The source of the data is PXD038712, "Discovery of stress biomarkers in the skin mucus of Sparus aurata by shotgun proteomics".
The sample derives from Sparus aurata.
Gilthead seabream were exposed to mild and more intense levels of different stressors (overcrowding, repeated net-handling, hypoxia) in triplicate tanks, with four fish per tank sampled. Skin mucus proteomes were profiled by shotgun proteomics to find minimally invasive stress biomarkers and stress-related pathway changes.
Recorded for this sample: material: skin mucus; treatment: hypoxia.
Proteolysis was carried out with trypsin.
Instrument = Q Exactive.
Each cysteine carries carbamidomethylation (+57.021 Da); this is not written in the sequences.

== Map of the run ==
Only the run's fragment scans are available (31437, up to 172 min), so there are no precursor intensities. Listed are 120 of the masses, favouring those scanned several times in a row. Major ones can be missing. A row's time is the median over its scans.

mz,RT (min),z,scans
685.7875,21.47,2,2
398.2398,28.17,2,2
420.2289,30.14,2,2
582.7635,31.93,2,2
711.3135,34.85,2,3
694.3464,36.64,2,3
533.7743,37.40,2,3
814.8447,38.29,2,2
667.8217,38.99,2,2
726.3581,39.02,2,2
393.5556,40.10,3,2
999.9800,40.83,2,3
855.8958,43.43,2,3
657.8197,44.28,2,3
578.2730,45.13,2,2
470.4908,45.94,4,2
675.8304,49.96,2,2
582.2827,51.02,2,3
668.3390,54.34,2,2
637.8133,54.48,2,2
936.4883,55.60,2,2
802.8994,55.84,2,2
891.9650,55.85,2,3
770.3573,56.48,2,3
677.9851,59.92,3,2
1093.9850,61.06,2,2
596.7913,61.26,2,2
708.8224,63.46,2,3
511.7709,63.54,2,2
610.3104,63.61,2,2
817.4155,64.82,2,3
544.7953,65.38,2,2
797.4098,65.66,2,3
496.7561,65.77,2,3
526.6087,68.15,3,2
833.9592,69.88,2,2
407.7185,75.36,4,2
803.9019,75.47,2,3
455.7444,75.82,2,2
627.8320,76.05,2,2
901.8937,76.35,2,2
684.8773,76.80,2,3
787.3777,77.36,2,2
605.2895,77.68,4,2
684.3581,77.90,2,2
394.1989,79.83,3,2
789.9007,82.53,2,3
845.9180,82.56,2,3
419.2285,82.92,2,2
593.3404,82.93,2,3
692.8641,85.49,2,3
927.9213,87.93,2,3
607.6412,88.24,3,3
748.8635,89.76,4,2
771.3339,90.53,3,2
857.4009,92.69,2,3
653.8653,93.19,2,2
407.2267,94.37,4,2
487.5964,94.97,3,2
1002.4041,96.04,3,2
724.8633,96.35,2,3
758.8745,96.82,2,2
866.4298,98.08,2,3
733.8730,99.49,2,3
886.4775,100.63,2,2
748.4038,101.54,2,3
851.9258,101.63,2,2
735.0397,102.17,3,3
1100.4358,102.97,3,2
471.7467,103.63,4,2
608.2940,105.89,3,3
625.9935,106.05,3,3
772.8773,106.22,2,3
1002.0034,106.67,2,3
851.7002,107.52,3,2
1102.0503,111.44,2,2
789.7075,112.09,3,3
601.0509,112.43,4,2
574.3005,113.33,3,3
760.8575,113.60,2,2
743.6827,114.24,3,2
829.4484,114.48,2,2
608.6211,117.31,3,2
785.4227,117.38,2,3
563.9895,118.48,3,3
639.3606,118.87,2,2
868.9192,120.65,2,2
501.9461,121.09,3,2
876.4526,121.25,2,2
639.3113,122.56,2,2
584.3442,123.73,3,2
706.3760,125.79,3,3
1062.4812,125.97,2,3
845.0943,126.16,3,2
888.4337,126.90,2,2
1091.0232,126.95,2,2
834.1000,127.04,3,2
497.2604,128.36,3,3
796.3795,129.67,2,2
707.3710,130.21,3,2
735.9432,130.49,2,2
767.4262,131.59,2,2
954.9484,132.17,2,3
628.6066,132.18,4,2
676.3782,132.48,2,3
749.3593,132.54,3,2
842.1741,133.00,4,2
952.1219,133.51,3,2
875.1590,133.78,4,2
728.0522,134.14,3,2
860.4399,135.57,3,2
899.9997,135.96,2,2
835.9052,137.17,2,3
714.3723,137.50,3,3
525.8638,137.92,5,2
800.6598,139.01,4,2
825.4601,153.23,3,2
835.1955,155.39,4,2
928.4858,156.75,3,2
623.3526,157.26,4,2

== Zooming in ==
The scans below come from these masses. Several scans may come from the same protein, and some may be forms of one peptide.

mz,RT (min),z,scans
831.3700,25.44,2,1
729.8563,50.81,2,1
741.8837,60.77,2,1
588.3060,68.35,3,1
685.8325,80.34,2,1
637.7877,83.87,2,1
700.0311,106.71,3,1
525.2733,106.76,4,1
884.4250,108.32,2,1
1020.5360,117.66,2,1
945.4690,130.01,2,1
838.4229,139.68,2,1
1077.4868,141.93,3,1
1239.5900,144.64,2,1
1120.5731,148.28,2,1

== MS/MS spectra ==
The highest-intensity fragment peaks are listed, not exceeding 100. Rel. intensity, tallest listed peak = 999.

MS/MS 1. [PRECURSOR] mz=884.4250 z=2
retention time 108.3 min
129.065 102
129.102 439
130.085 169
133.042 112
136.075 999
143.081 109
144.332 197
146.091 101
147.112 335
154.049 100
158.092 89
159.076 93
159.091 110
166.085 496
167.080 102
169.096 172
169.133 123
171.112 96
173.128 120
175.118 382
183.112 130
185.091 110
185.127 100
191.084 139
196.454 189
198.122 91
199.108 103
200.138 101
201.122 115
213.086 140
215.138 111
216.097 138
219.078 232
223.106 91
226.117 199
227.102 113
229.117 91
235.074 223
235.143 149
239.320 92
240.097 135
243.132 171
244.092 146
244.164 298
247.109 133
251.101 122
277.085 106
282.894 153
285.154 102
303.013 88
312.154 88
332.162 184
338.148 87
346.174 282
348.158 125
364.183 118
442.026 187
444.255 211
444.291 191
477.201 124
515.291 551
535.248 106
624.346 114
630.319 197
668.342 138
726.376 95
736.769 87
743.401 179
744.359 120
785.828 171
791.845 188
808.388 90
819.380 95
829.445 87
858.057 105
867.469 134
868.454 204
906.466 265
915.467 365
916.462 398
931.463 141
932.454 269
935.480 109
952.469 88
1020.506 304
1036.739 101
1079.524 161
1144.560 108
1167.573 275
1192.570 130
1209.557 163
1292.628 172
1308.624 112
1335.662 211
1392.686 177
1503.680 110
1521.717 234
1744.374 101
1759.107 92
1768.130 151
What it could be:
1) VM(+15.99)EGPAFNYLDAPATR	99%
Ion assignments: 136.075 immonium Y; 158.092 y1-NH3; 175.118 y1; 183.112 b2-CH4SO; 226.117 internal-GPA; 247.109 b2; 312.154 b3-CH4SO; 348.158 a3; 444.255 y4; 515.291 y5; 630.319 y6; 726.376 y7-NH3; 743.401 y7; 906.466 y8; 1020.506 y9; 1167.573 y10; 1335.662 y12; 1392.686 y13; 1521.717 y14

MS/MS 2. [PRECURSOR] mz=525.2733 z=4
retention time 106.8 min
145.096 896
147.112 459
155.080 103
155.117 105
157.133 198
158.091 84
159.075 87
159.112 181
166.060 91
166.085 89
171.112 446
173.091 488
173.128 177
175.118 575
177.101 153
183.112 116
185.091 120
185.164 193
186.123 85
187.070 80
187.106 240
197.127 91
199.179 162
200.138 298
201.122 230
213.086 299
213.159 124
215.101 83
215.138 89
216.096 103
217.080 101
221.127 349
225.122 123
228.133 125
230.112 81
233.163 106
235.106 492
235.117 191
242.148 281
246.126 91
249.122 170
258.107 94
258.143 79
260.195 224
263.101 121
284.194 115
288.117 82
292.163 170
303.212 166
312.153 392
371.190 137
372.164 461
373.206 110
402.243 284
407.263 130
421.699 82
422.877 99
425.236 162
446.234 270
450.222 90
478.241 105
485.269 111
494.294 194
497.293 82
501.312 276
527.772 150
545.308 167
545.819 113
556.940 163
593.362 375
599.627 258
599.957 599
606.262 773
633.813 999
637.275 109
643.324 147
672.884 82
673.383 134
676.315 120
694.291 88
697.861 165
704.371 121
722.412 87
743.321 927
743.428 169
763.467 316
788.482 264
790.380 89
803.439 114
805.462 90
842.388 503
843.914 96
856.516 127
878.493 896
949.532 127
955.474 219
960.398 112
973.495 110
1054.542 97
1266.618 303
What it could be:
1) GLLQEYKPDVIVHCAAER	99%
Ion assignments: 158.091 y1-NH3; 171.112 b2; 175.118 y1; 284.194 b3; 312.153 internal-PDV; 371.190 internal-LQE; 372.164 y6^2; 421.699 y7^2; 422.877 y11^3; 425.236 internal-PDVI; 446.234 y4; 478.241 y8^2; 527.772 y9^2; 606.262 y5; 633.813 y11^2; 643.324 y16^3; 697.861 y12^2; 743.321 y6; 842.388 y7; 843.914 y14^2; 955.474 y8; 1054.542 y9; 1266.618 y11

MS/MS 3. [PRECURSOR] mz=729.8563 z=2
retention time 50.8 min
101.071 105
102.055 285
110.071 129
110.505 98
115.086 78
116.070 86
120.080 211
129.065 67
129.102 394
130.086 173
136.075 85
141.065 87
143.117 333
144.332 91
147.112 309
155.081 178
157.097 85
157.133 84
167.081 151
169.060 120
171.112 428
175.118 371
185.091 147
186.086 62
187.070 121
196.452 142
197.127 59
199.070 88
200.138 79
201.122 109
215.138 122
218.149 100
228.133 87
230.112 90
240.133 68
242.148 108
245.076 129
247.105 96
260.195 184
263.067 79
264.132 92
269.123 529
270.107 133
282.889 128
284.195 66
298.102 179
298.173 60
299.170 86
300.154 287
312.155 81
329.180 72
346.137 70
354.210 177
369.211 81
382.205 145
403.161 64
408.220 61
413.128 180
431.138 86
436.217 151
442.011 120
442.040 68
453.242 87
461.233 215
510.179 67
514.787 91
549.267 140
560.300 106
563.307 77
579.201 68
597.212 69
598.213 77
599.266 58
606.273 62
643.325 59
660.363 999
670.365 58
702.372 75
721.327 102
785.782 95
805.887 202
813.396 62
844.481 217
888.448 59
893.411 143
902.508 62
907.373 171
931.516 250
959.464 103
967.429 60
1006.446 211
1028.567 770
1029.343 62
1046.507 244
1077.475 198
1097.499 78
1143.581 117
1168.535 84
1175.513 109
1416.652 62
What it could be:
1) EGEDPSIAPSTISR	99%
Ion assignments: 102.055 a1; 169.060 b2-H2O; 175.118 y1; 187.070 b2; 298.102 b3-H2O; 298.173 internal-PSI; 369.211 internal-PSIA; 413.128 b4-H2O; 431.138 b4; 510.179 b5-H2O; 514.787 y10^2; 563.307 y5; 597.212 b6-H2O; 660.363 y6; 844.481 y8; 931.516 y9; 1028.567 y10; 1143.581 y11

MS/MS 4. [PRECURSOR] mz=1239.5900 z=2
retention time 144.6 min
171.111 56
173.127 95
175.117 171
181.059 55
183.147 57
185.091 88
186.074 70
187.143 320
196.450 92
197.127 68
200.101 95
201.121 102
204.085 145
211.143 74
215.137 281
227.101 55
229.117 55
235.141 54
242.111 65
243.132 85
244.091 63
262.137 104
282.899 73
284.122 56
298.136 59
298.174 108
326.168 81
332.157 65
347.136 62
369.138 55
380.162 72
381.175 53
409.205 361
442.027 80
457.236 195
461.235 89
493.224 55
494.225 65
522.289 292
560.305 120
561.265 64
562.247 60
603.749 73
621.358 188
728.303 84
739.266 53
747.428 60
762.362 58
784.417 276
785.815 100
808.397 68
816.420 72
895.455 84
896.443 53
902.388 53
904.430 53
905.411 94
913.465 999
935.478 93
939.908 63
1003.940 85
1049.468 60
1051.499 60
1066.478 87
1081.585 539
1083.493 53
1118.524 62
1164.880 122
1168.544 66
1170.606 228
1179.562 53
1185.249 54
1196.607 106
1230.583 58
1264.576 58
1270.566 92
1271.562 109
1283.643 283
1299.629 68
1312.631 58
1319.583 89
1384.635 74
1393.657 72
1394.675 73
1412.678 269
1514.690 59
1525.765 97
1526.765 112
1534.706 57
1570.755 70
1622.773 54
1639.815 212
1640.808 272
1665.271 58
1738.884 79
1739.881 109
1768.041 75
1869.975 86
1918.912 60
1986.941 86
What it could be:
1) TLYDSCVNLESDPSIYVIFDK	99%
Ion assignments: 187.143 a2; 197.127 b2-H2O; 215.137 b2; 262.137 y2; 298.174 internal-PSI; 347.136 internal-SCV; 409.205 y3; 461.235 internal-PSIY; 493.224 b4; 522.289 y4; 560.305 internal-PSIYV; 562.247 b5-H2O; 621.358 y5; 784.417 y6; 1066.478 b9; 1081.585 y9; 1196.607 y10; 1230.583 parent-H2O^2; 1283.643 y11; 1394.675 y12-H2O; 1412.678 y12; 1525.765 y13; 1526.765 y13 isotope; 1622.773 y14-NH3; 1639.815 y14; 1640.808 y14 isotope; 1738.884 y15; 1739.881 y15 isotope

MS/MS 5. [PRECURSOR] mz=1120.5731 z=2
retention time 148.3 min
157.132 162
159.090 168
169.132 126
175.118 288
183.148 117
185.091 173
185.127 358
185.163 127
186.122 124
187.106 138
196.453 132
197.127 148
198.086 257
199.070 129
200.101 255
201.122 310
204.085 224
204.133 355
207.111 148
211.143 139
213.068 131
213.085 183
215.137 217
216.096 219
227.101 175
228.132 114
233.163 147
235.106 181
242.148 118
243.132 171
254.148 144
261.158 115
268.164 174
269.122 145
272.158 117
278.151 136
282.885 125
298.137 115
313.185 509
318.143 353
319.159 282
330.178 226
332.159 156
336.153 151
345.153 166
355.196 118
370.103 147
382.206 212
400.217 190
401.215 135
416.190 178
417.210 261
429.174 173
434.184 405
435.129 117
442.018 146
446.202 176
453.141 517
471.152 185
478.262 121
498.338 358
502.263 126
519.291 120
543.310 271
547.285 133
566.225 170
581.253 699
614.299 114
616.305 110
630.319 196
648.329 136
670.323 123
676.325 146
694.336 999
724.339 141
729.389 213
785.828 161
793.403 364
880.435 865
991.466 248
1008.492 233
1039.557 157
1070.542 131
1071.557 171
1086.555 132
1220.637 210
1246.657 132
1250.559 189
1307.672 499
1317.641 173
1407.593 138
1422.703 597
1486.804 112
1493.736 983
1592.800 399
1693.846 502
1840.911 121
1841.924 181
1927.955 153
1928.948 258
What it could be:
1) IAQSFTVADSVLQSVLFDDGK	99%
Ion assignments: 157.132 a2; 185.127 b2; 186.122 y2-H2O; 187.106 y2-NH3; 198.086 internal-QS-H2O; 200.101 internal-AQ; 201.122 internal-TV; 204.133 y2; 207.111 internal-SF-CO; 216.096 internal-QS; 233.163 internal-LF-CO; 235.106 internal-SF; 242.148 internal-LQ; 254.148 internal-TVA-H2O; 261.158 internal-LF; 272.158 internal-TVA; 313.185 b3; 318.143 internal-SFT-H2O; 319.159 y3; 336.153 internal-SFT; 382.206 b4-H2O; 400.217 b4; 434.184 y4; 519.291 a5; 547.285 b5; 581.253 y5; 630.319 b6-H2O; 648.329 b6; 676.325 y6-H2O; 694.336 y6; 729.389 b7-H2O; 793.403 y7; 880.435 y8; 991.466 y9-NH3; 1008.492 y9; 1220.637 y11; 1307.672 y12; 1422.703 y13; 1493.736 y14; 1592.800 y15; 1693.846 y16; 1840.911 y17; 1841.924 y17 isotope; 1927.955 y18; 1928.948 y18 isotope

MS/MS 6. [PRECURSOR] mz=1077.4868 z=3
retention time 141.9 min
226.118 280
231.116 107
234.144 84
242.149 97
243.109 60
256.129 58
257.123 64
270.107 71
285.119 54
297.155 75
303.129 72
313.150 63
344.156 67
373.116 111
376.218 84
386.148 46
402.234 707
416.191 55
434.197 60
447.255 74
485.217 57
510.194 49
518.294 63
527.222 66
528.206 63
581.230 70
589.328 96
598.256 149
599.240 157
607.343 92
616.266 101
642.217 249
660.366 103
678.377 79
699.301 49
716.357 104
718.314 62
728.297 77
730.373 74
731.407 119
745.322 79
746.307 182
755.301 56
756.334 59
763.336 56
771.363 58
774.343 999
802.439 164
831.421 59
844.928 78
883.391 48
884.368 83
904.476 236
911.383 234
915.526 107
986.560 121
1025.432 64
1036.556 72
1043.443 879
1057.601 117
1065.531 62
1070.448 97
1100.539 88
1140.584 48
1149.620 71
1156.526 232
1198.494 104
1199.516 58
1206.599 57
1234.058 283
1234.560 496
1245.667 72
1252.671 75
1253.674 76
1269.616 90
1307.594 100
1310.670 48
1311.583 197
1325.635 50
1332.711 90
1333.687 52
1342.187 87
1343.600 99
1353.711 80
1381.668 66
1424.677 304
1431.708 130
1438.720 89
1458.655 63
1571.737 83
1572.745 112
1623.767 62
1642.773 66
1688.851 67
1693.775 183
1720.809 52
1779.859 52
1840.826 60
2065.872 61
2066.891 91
What it could be: unknown
Some peaks fit a peptide that may have been co-isolated: TETAHQDGAPPEYLLPGSSERPLMALLPQSSQPEAPSYLK, 4+, precursor 1077.29. Ions: 607.343 y5; 904.476 y8; 911.383 b9; 1206.599 y11; 1431.708 y13; 1623.767 b15; 1720.809 b16

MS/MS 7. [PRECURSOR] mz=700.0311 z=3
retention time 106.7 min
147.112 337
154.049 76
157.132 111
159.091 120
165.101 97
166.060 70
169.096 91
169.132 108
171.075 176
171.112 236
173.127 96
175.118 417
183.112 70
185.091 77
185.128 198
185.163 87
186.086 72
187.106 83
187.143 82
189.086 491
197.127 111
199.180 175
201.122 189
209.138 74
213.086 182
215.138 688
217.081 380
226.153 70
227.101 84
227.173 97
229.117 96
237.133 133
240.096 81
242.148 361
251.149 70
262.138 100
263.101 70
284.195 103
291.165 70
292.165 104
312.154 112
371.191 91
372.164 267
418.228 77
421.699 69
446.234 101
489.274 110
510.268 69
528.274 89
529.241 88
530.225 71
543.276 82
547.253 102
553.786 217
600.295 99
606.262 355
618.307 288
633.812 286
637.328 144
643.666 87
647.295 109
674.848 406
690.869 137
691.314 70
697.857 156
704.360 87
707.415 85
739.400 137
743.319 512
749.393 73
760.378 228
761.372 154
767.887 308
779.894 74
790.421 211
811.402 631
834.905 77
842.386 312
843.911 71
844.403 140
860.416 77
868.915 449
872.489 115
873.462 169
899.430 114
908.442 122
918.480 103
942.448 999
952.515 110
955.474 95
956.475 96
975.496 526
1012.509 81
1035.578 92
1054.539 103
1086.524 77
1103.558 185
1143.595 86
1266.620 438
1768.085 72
The same neutral mass as scan 2, in a different charge state and at about the same time. Shared peaks include scan 2's y7, y7^2, y8, y9, y11, y11^2, y12^2 and y14^2.
What it could be:
1) GLLQEYKPDVIVHCAAER	99%
Ion assignments: 171.112 b2; 175.118 y1; 284.195 b3; 312.154 internal-PDV; 371.191 internal-LQE; 372.164 y6^2; 421.699 y7^2; 446.234 y4; 606.262 y5; 633.812 y11^2; 697.857 y12^2; 704.360 b6; 743.319 y6; 834.905 y14-H2O^2; 842.386 y7; 843.911 y14^2; 899.430 y15-NH3^2; 955.474 y8; 956.475 y8 isotope; 1012.509 y17-NH3^2; 1054.539 y9; 1143.595 b10; 1266.620 y11

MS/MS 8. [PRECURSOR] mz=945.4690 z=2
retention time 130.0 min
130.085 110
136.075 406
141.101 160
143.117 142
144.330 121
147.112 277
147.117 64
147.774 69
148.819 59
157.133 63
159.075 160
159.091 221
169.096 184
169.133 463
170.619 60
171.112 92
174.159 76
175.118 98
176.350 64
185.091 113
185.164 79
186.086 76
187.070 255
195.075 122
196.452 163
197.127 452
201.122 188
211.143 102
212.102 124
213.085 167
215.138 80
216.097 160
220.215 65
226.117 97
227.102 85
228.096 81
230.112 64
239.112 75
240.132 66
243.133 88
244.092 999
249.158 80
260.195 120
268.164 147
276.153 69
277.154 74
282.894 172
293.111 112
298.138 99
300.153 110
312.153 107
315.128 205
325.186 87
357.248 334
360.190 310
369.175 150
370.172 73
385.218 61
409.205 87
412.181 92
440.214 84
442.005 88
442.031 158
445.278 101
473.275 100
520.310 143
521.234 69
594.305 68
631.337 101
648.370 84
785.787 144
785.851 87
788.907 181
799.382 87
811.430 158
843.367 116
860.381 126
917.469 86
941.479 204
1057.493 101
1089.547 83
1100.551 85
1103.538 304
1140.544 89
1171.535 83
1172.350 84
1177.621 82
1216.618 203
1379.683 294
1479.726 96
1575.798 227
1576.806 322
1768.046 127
What it could be:
1) DAGAPVYLYEYQYPLK	99%
Ion assignments: 130.085 y1-NH3; 136.075 immonium Y; 147.112 y1; 159.075 a2; 187.070 b2; 216.097 a3; 226.117 internal-GAP; 244.092 b3; 260.195 y2; 268.164 internal-APV; 315.128 b4; 325.186 internal-GAPV; 357.248 y3; 360.190 internal-PVY; 412.181 b5; 440.214 internal-YLY; 473.275 internal-PVYL; 520.310 y4; 631.337 y5-NH3; 648.370 y5; 811.430 y6; 1103.538 y8; 1216.618 y9; 1379.683 y10; 1575.798 y12; 1576.806 y12 isotope

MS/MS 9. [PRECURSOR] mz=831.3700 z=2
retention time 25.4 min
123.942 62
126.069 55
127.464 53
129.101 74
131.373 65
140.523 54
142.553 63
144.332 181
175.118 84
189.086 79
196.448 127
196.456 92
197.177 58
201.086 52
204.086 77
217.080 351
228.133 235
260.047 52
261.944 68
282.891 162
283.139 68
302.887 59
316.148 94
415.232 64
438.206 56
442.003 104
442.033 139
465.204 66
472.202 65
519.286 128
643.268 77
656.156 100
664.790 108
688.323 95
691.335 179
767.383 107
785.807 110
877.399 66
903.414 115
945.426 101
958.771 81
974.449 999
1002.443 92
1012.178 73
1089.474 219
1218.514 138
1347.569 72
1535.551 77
What it could be:
1) SEVQEDPGEGDGSTVR	99%
Ion assignments: 175.118 y1; 189.086 a2; 217.080 b2; 228.133 internal-VQ; 316.148 b3; 472.202 internal-VQED; 519.286 y5; 664.790 y13-H2O^2; 691.335 y7; 877.399 y9; 974.449 y10; 1089.474 y11; 1218.514 y12

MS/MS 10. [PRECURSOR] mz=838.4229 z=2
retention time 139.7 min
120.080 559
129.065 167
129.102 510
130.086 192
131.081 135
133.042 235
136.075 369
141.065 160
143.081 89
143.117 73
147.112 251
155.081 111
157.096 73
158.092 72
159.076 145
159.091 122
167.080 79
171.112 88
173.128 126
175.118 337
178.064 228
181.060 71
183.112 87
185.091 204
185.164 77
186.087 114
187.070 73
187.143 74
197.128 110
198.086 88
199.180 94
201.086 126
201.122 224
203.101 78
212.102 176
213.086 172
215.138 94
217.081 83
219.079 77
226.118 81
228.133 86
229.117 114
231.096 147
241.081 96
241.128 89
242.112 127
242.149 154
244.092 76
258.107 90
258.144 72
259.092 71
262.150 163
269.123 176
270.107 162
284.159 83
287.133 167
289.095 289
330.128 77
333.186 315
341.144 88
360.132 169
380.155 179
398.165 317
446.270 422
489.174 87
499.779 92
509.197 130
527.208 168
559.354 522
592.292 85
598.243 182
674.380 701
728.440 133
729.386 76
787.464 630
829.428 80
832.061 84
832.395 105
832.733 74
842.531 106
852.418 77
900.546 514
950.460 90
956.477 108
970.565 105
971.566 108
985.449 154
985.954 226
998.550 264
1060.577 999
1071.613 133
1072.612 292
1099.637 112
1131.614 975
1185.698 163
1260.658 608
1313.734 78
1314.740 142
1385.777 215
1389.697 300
What it could be:
1) GAGTEEACLIDILASR	99%
Ion assignments: 129.065 b2; 131.081 internal-GT-CO; 133.042 immonium C(cam); 141.065 internal-GT-H2O; 158.092 a3; 159.076 internal-GT; 175.118 y1; 186.087 b3; 201.086 internal-EA; 201.122 internal-ID-CO; 203.101 internal-TE-CO; 213.086 internal-TE-H2O; 229.117 internal-ID; 231.096 internal-TE; 241.081 internal-EE-H2O; 259.092 internal-EE; 262.150 y2; 269.123 b4-H2O; 287.133 b4; 330.128 internal-EEA; 333.186 y3; 398.165 b5-H2O; 446.270 y4; 527.208 b6-H2O; 559.354 y5; 598.243 b7-H2O; 674.380 y6; 787.464 y7; 900.546 y8; 1060.577 y9; 1131.614 y10; 1260.658 y11; 1389.697 y12
Likely also present: CQAELTELAQLIQR, 2+, precursor 836.94. Ions: 289.095 b2; 360.132 b3; 489.174 b4; 728.440 y6; 970.565 y8; 1071.613 y9; 1313.734 y11

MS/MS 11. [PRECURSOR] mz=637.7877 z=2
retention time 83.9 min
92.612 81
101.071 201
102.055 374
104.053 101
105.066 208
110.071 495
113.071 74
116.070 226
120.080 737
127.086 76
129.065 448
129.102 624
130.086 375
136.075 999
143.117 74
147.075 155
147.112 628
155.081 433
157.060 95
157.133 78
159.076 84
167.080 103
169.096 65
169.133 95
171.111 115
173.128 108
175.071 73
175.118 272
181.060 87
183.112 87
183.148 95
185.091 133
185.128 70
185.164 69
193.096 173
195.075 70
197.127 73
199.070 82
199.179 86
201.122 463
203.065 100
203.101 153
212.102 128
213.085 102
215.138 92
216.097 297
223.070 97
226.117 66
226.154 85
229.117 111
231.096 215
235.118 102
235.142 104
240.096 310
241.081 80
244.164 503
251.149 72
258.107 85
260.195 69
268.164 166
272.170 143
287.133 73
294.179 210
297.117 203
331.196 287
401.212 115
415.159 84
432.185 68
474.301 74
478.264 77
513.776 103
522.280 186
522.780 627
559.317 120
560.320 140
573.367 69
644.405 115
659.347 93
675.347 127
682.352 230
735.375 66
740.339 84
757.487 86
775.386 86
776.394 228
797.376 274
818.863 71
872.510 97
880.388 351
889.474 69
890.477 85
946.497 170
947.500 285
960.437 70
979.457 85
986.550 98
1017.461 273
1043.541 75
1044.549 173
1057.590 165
What it could be:
1) EQGYDGFFSPK	99%
Ion assignments: 101.071 immonium Q; 102.055 a1; 120.080 immonium F; 129.102 y1-H2O; 130.086 y1-NH3; 136.075 immonium Y; 147.112 y1; 226.154 y2-H2O; 240.096 b2-H2O; 241.081 b2-NH3; 244.164 y2; 258.107 b2; 287.133 a3; 297.117 b3-H2O; 331.196 y3; 478.264 y4; 682.352 y6; 797.376 y7; 960.437 y8; 1017.461 y9

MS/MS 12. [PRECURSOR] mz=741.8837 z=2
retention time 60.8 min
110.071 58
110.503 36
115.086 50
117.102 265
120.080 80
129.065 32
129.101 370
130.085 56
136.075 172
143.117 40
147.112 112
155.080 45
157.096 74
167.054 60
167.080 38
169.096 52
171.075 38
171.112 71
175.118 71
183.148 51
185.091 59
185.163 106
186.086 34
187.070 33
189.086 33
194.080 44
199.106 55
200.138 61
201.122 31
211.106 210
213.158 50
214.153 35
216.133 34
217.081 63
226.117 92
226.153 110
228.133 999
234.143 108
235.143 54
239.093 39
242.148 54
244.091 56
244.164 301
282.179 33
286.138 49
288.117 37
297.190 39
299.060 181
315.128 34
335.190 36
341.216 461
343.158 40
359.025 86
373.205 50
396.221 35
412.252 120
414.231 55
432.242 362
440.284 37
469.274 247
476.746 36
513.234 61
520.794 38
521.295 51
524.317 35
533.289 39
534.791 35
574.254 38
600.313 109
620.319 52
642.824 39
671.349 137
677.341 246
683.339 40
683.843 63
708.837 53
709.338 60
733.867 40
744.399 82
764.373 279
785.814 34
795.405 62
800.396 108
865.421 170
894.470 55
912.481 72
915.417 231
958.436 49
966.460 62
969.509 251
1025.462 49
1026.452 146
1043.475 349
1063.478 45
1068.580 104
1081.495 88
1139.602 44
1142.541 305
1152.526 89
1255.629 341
What it could be:
1) VQLVQDEAMGPAPK	99%
Ion assignments: 129.101 y1-H2O; 130.085 y1-NH3; 147.112 y1; 155.080 internal-GP; 169.096 internal-PA; 185.163 internal-LV-CO; 200.138 a2; 211.106 b2-NH3; 213.158 internal-LV; 214.153 internal-QL-CO; 226.117 internal-GPA; 228.133 b2; 242.148 internal-QL; 244.091 internal-QD; 244.164 y2; 297.190 y3-H2O; 341.216 b3; 343.158 internal-VQD; 412.252 y4; 440.284 b4; 469.274 y5; 513.234 y10-H2O^2; 600.313 y6; 671.349 y7; 683.339 y13-H2O^2; 683.843 y13-H2O^2 isotope; 800.396 y8; 915.417 y9; 1025.462 y10-H2O; 1026.452 y10-NH3; 1043.475 y10; 1142.541 y11; 1255.629 y12
Likely also present: KPLGQYGPAGVADTTSGSTPTSK, 3+, precursor 740.71. Ions: 226.153 b2; 234.143 y2; 335.190 y3; 432.242 y4; 524.317 b5; 533.289 y5; 620.319 y6; 677.341 y7; 744.399 b7; 764.373 y8; 865.421 y9; 912.481 b9; 969.509 b10; 1068.580 b11; 1081.495 y11; 1152.526 y12

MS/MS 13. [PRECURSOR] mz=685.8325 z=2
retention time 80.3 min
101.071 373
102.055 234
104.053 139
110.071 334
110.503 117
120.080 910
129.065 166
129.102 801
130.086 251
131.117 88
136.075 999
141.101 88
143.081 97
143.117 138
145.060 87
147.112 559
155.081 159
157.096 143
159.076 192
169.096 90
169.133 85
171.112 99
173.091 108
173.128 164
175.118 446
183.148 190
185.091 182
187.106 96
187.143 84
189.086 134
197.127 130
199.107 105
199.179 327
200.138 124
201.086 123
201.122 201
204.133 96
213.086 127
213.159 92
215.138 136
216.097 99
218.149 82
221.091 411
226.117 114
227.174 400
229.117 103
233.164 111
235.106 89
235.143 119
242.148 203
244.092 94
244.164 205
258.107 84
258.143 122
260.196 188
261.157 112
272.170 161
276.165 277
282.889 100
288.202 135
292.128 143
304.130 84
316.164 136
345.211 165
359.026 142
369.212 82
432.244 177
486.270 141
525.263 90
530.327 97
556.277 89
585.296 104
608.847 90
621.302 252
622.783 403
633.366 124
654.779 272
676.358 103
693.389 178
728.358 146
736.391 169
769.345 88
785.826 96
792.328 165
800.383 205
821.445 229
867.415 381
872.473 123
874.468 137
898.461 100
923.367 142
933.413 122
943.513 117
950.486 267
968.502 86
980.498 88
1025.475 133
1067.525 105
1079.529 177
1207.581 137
What it could be:
1) YGAEEQYLEIR	99%
Ion assignments: 101.071 immonium Q; 102.055 immonium E; 136.075 immonium Y; 175.118 y1; 221.091 b2; 288.202 y2; 292.128 b3; 530.327 y4; 676.358 y5-NH3; 693.389 y5; 821.445 y6; 950.486 y7; 1079.529 y8; 1207.581 y10

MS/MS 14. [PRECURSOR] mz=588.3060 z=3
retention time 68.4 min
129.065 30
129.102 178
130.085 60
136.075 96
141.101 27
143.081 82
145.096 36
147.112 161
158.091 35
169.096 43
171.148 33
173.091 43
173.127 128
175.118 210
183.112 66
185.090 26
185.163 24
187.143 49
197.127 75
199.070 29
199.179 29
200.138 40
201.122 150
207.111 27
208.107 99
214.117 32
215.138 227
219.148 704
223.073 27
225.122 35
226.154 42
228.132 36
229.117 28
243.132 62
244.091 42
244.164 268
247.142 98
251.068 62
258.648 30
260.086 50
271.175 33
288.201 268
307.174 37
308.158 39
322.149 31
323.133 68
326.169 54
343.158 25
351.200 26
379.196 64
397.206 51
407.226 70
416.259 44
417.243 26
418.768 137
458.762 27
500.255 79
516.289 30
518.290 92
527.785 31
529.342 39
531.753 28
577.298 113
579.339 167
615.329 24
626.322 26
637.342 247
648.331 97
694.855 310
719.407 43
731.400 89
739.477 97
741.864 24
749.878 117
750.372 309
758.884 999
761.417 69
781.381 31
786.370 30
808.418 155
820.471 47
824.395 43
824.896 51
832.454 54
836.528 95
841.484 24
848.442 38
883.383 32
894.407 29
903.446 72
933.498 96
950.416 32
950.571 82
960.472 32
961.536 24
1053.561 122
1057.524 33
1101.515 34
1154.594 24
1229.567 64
What it could be:
1) FVQDTLRGDNVTEIR	99%
Ion assignments: 158.091 y1-NH3; 173.127 internal-VT-CO; 175.118 y1; 183.112 internal-VT-H2O; 187.143 internal-TL-CO; 197.127 internal-TL-H2O; 200.138 internal-VQ-CO; 201.122 internal-VT; 214.117 internal-NV; 215.138 internal-TL; 219.148 a2; 225.122 internal-EI-H2O; 228.132 internal-VQ; 243.132 internal-EI; 244.091 internal-QD; 247.142 b2; 271.175 y2-NH3; 288.201 y2; 343.158 internal-VQD; 417.243 y3; 518.290 y4; 637.342 y11^2; 694.855 y12^2; 731.400 y6; 749.878 y13-H2O^2; 750.372 y13-NH3^2; 758.884 y13^2; 808.418 y14^2; 903.446 y8

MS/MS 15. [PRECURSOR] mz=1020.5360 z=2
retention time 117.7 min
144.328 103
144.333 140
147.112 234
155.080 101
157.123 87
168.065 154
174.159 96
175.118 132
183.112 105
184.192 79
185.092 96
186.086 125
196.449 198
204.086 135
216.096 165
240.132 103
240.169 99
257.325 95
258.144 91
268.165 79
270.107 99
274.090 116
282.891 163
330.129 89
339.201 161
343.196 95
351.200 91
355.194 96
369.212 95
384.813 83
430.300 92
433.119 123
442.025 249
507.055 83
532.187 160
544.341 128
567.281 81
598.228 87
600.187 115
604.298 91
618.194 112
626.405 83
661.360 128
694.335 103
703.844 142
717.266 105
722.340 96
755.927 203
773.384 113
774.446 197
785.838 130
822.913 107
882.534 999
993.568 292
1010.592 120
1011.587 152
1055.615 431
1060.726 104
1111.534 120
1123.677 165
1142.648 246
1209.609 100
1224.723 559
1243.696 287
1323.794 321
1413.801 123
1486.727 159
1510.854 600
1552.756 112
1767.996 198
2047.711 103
What it could be:
1) GQSDDDVVTLQPQINALVK	99%
Ion assignments: 147.112 y1; 186.086 b2; 330.129 internal-DDV; 339.201 internal-LQP; 343.196 internal-TLQ; 430.300 y4; 433.119 internal-SDDD; 544.341 y5; 600.187 b6-H2O; 618.194 b6; 717.266 b7; 882.534 y8; 993.568 y9-NH3; 1010.592 y9; 1011.587 y9 isotope; 1123.677 y10; 1224.723 y11; 1323.794 y12

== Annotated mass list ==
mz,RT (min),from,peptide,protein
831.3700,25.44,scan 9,SEVQEDPGEGDGSTVR,E3 ubiquitin-protein ligase pellino homolog 2-like (A0A671YNX0)
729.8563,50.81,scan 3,EGEDPSIAPSTISR,E3 ubiquitin-protein ligase pellino homolog 2-like (A0A671YNX0)
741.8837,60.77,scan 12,VQLVQDEAMGPAPK,MAT2B
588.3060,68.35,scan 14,FVQDTLRGDNVTEIR,TRAPPC3
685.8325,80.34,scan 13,YGAEEQYLEIR,Carboxylesterase type B domain-containing protein (A0A671U713)
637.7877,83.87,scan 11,EQGYDGFFSPK,CNOT6
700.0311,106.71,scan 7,GLLQEYKPDVIVHCAAER,MAT2B
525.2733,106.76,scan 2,GLLQEYKPDVIVHCAAER,MAT2B
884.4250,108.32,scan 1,VM(+15.99)EGPAFNYLDAPATR,PDHB
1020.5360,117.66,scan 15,GQSDDDVVTLQPQINALVK,ARHGAP4
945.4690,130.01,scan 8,DAGAPVYLYEYQYPLK,a variant or close relative of Carboxylesterase type B domain-containing protein (A0A671U713)
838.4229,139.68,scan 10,GAGTEEACLIDILASR,ANXA4
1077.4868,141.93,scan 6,unknown,-
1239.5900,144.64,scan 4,TLYDSCVNLESDPSIYVIFDK,PARP12
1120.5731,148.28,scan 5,IAQSFTVADSVLQSVLFDDGK,PARP12

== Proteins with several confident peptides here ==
- Scans 2, 7 and 12: 2 peptides of Methionine adenosyltransferase 2 subunit beta (MAT2B, A0A671TSU7). These scans cover residues 17-30 and 80-97 of its 335 residues.
- Scans 3 and 9: 2 peptides of E3 ubiquitin-protein ligase pellino homolog 2-like (LOC115574323, A0A671YNX0). These scans cover residues 126-139 and 326-341 of its 428 residues.
- Scans 4 and 5: 2 peptides of Poly (ADP-ribose) polymerase family, member 12a (PARP12, A0A671YKI1). These scans cover residues 29-49 and 667-687 of its 699 residues.
- Scans 8 and 13: 2 peptides of Carboxylesterase type B domain-containing protein (A0A671U713) or of its close relatives.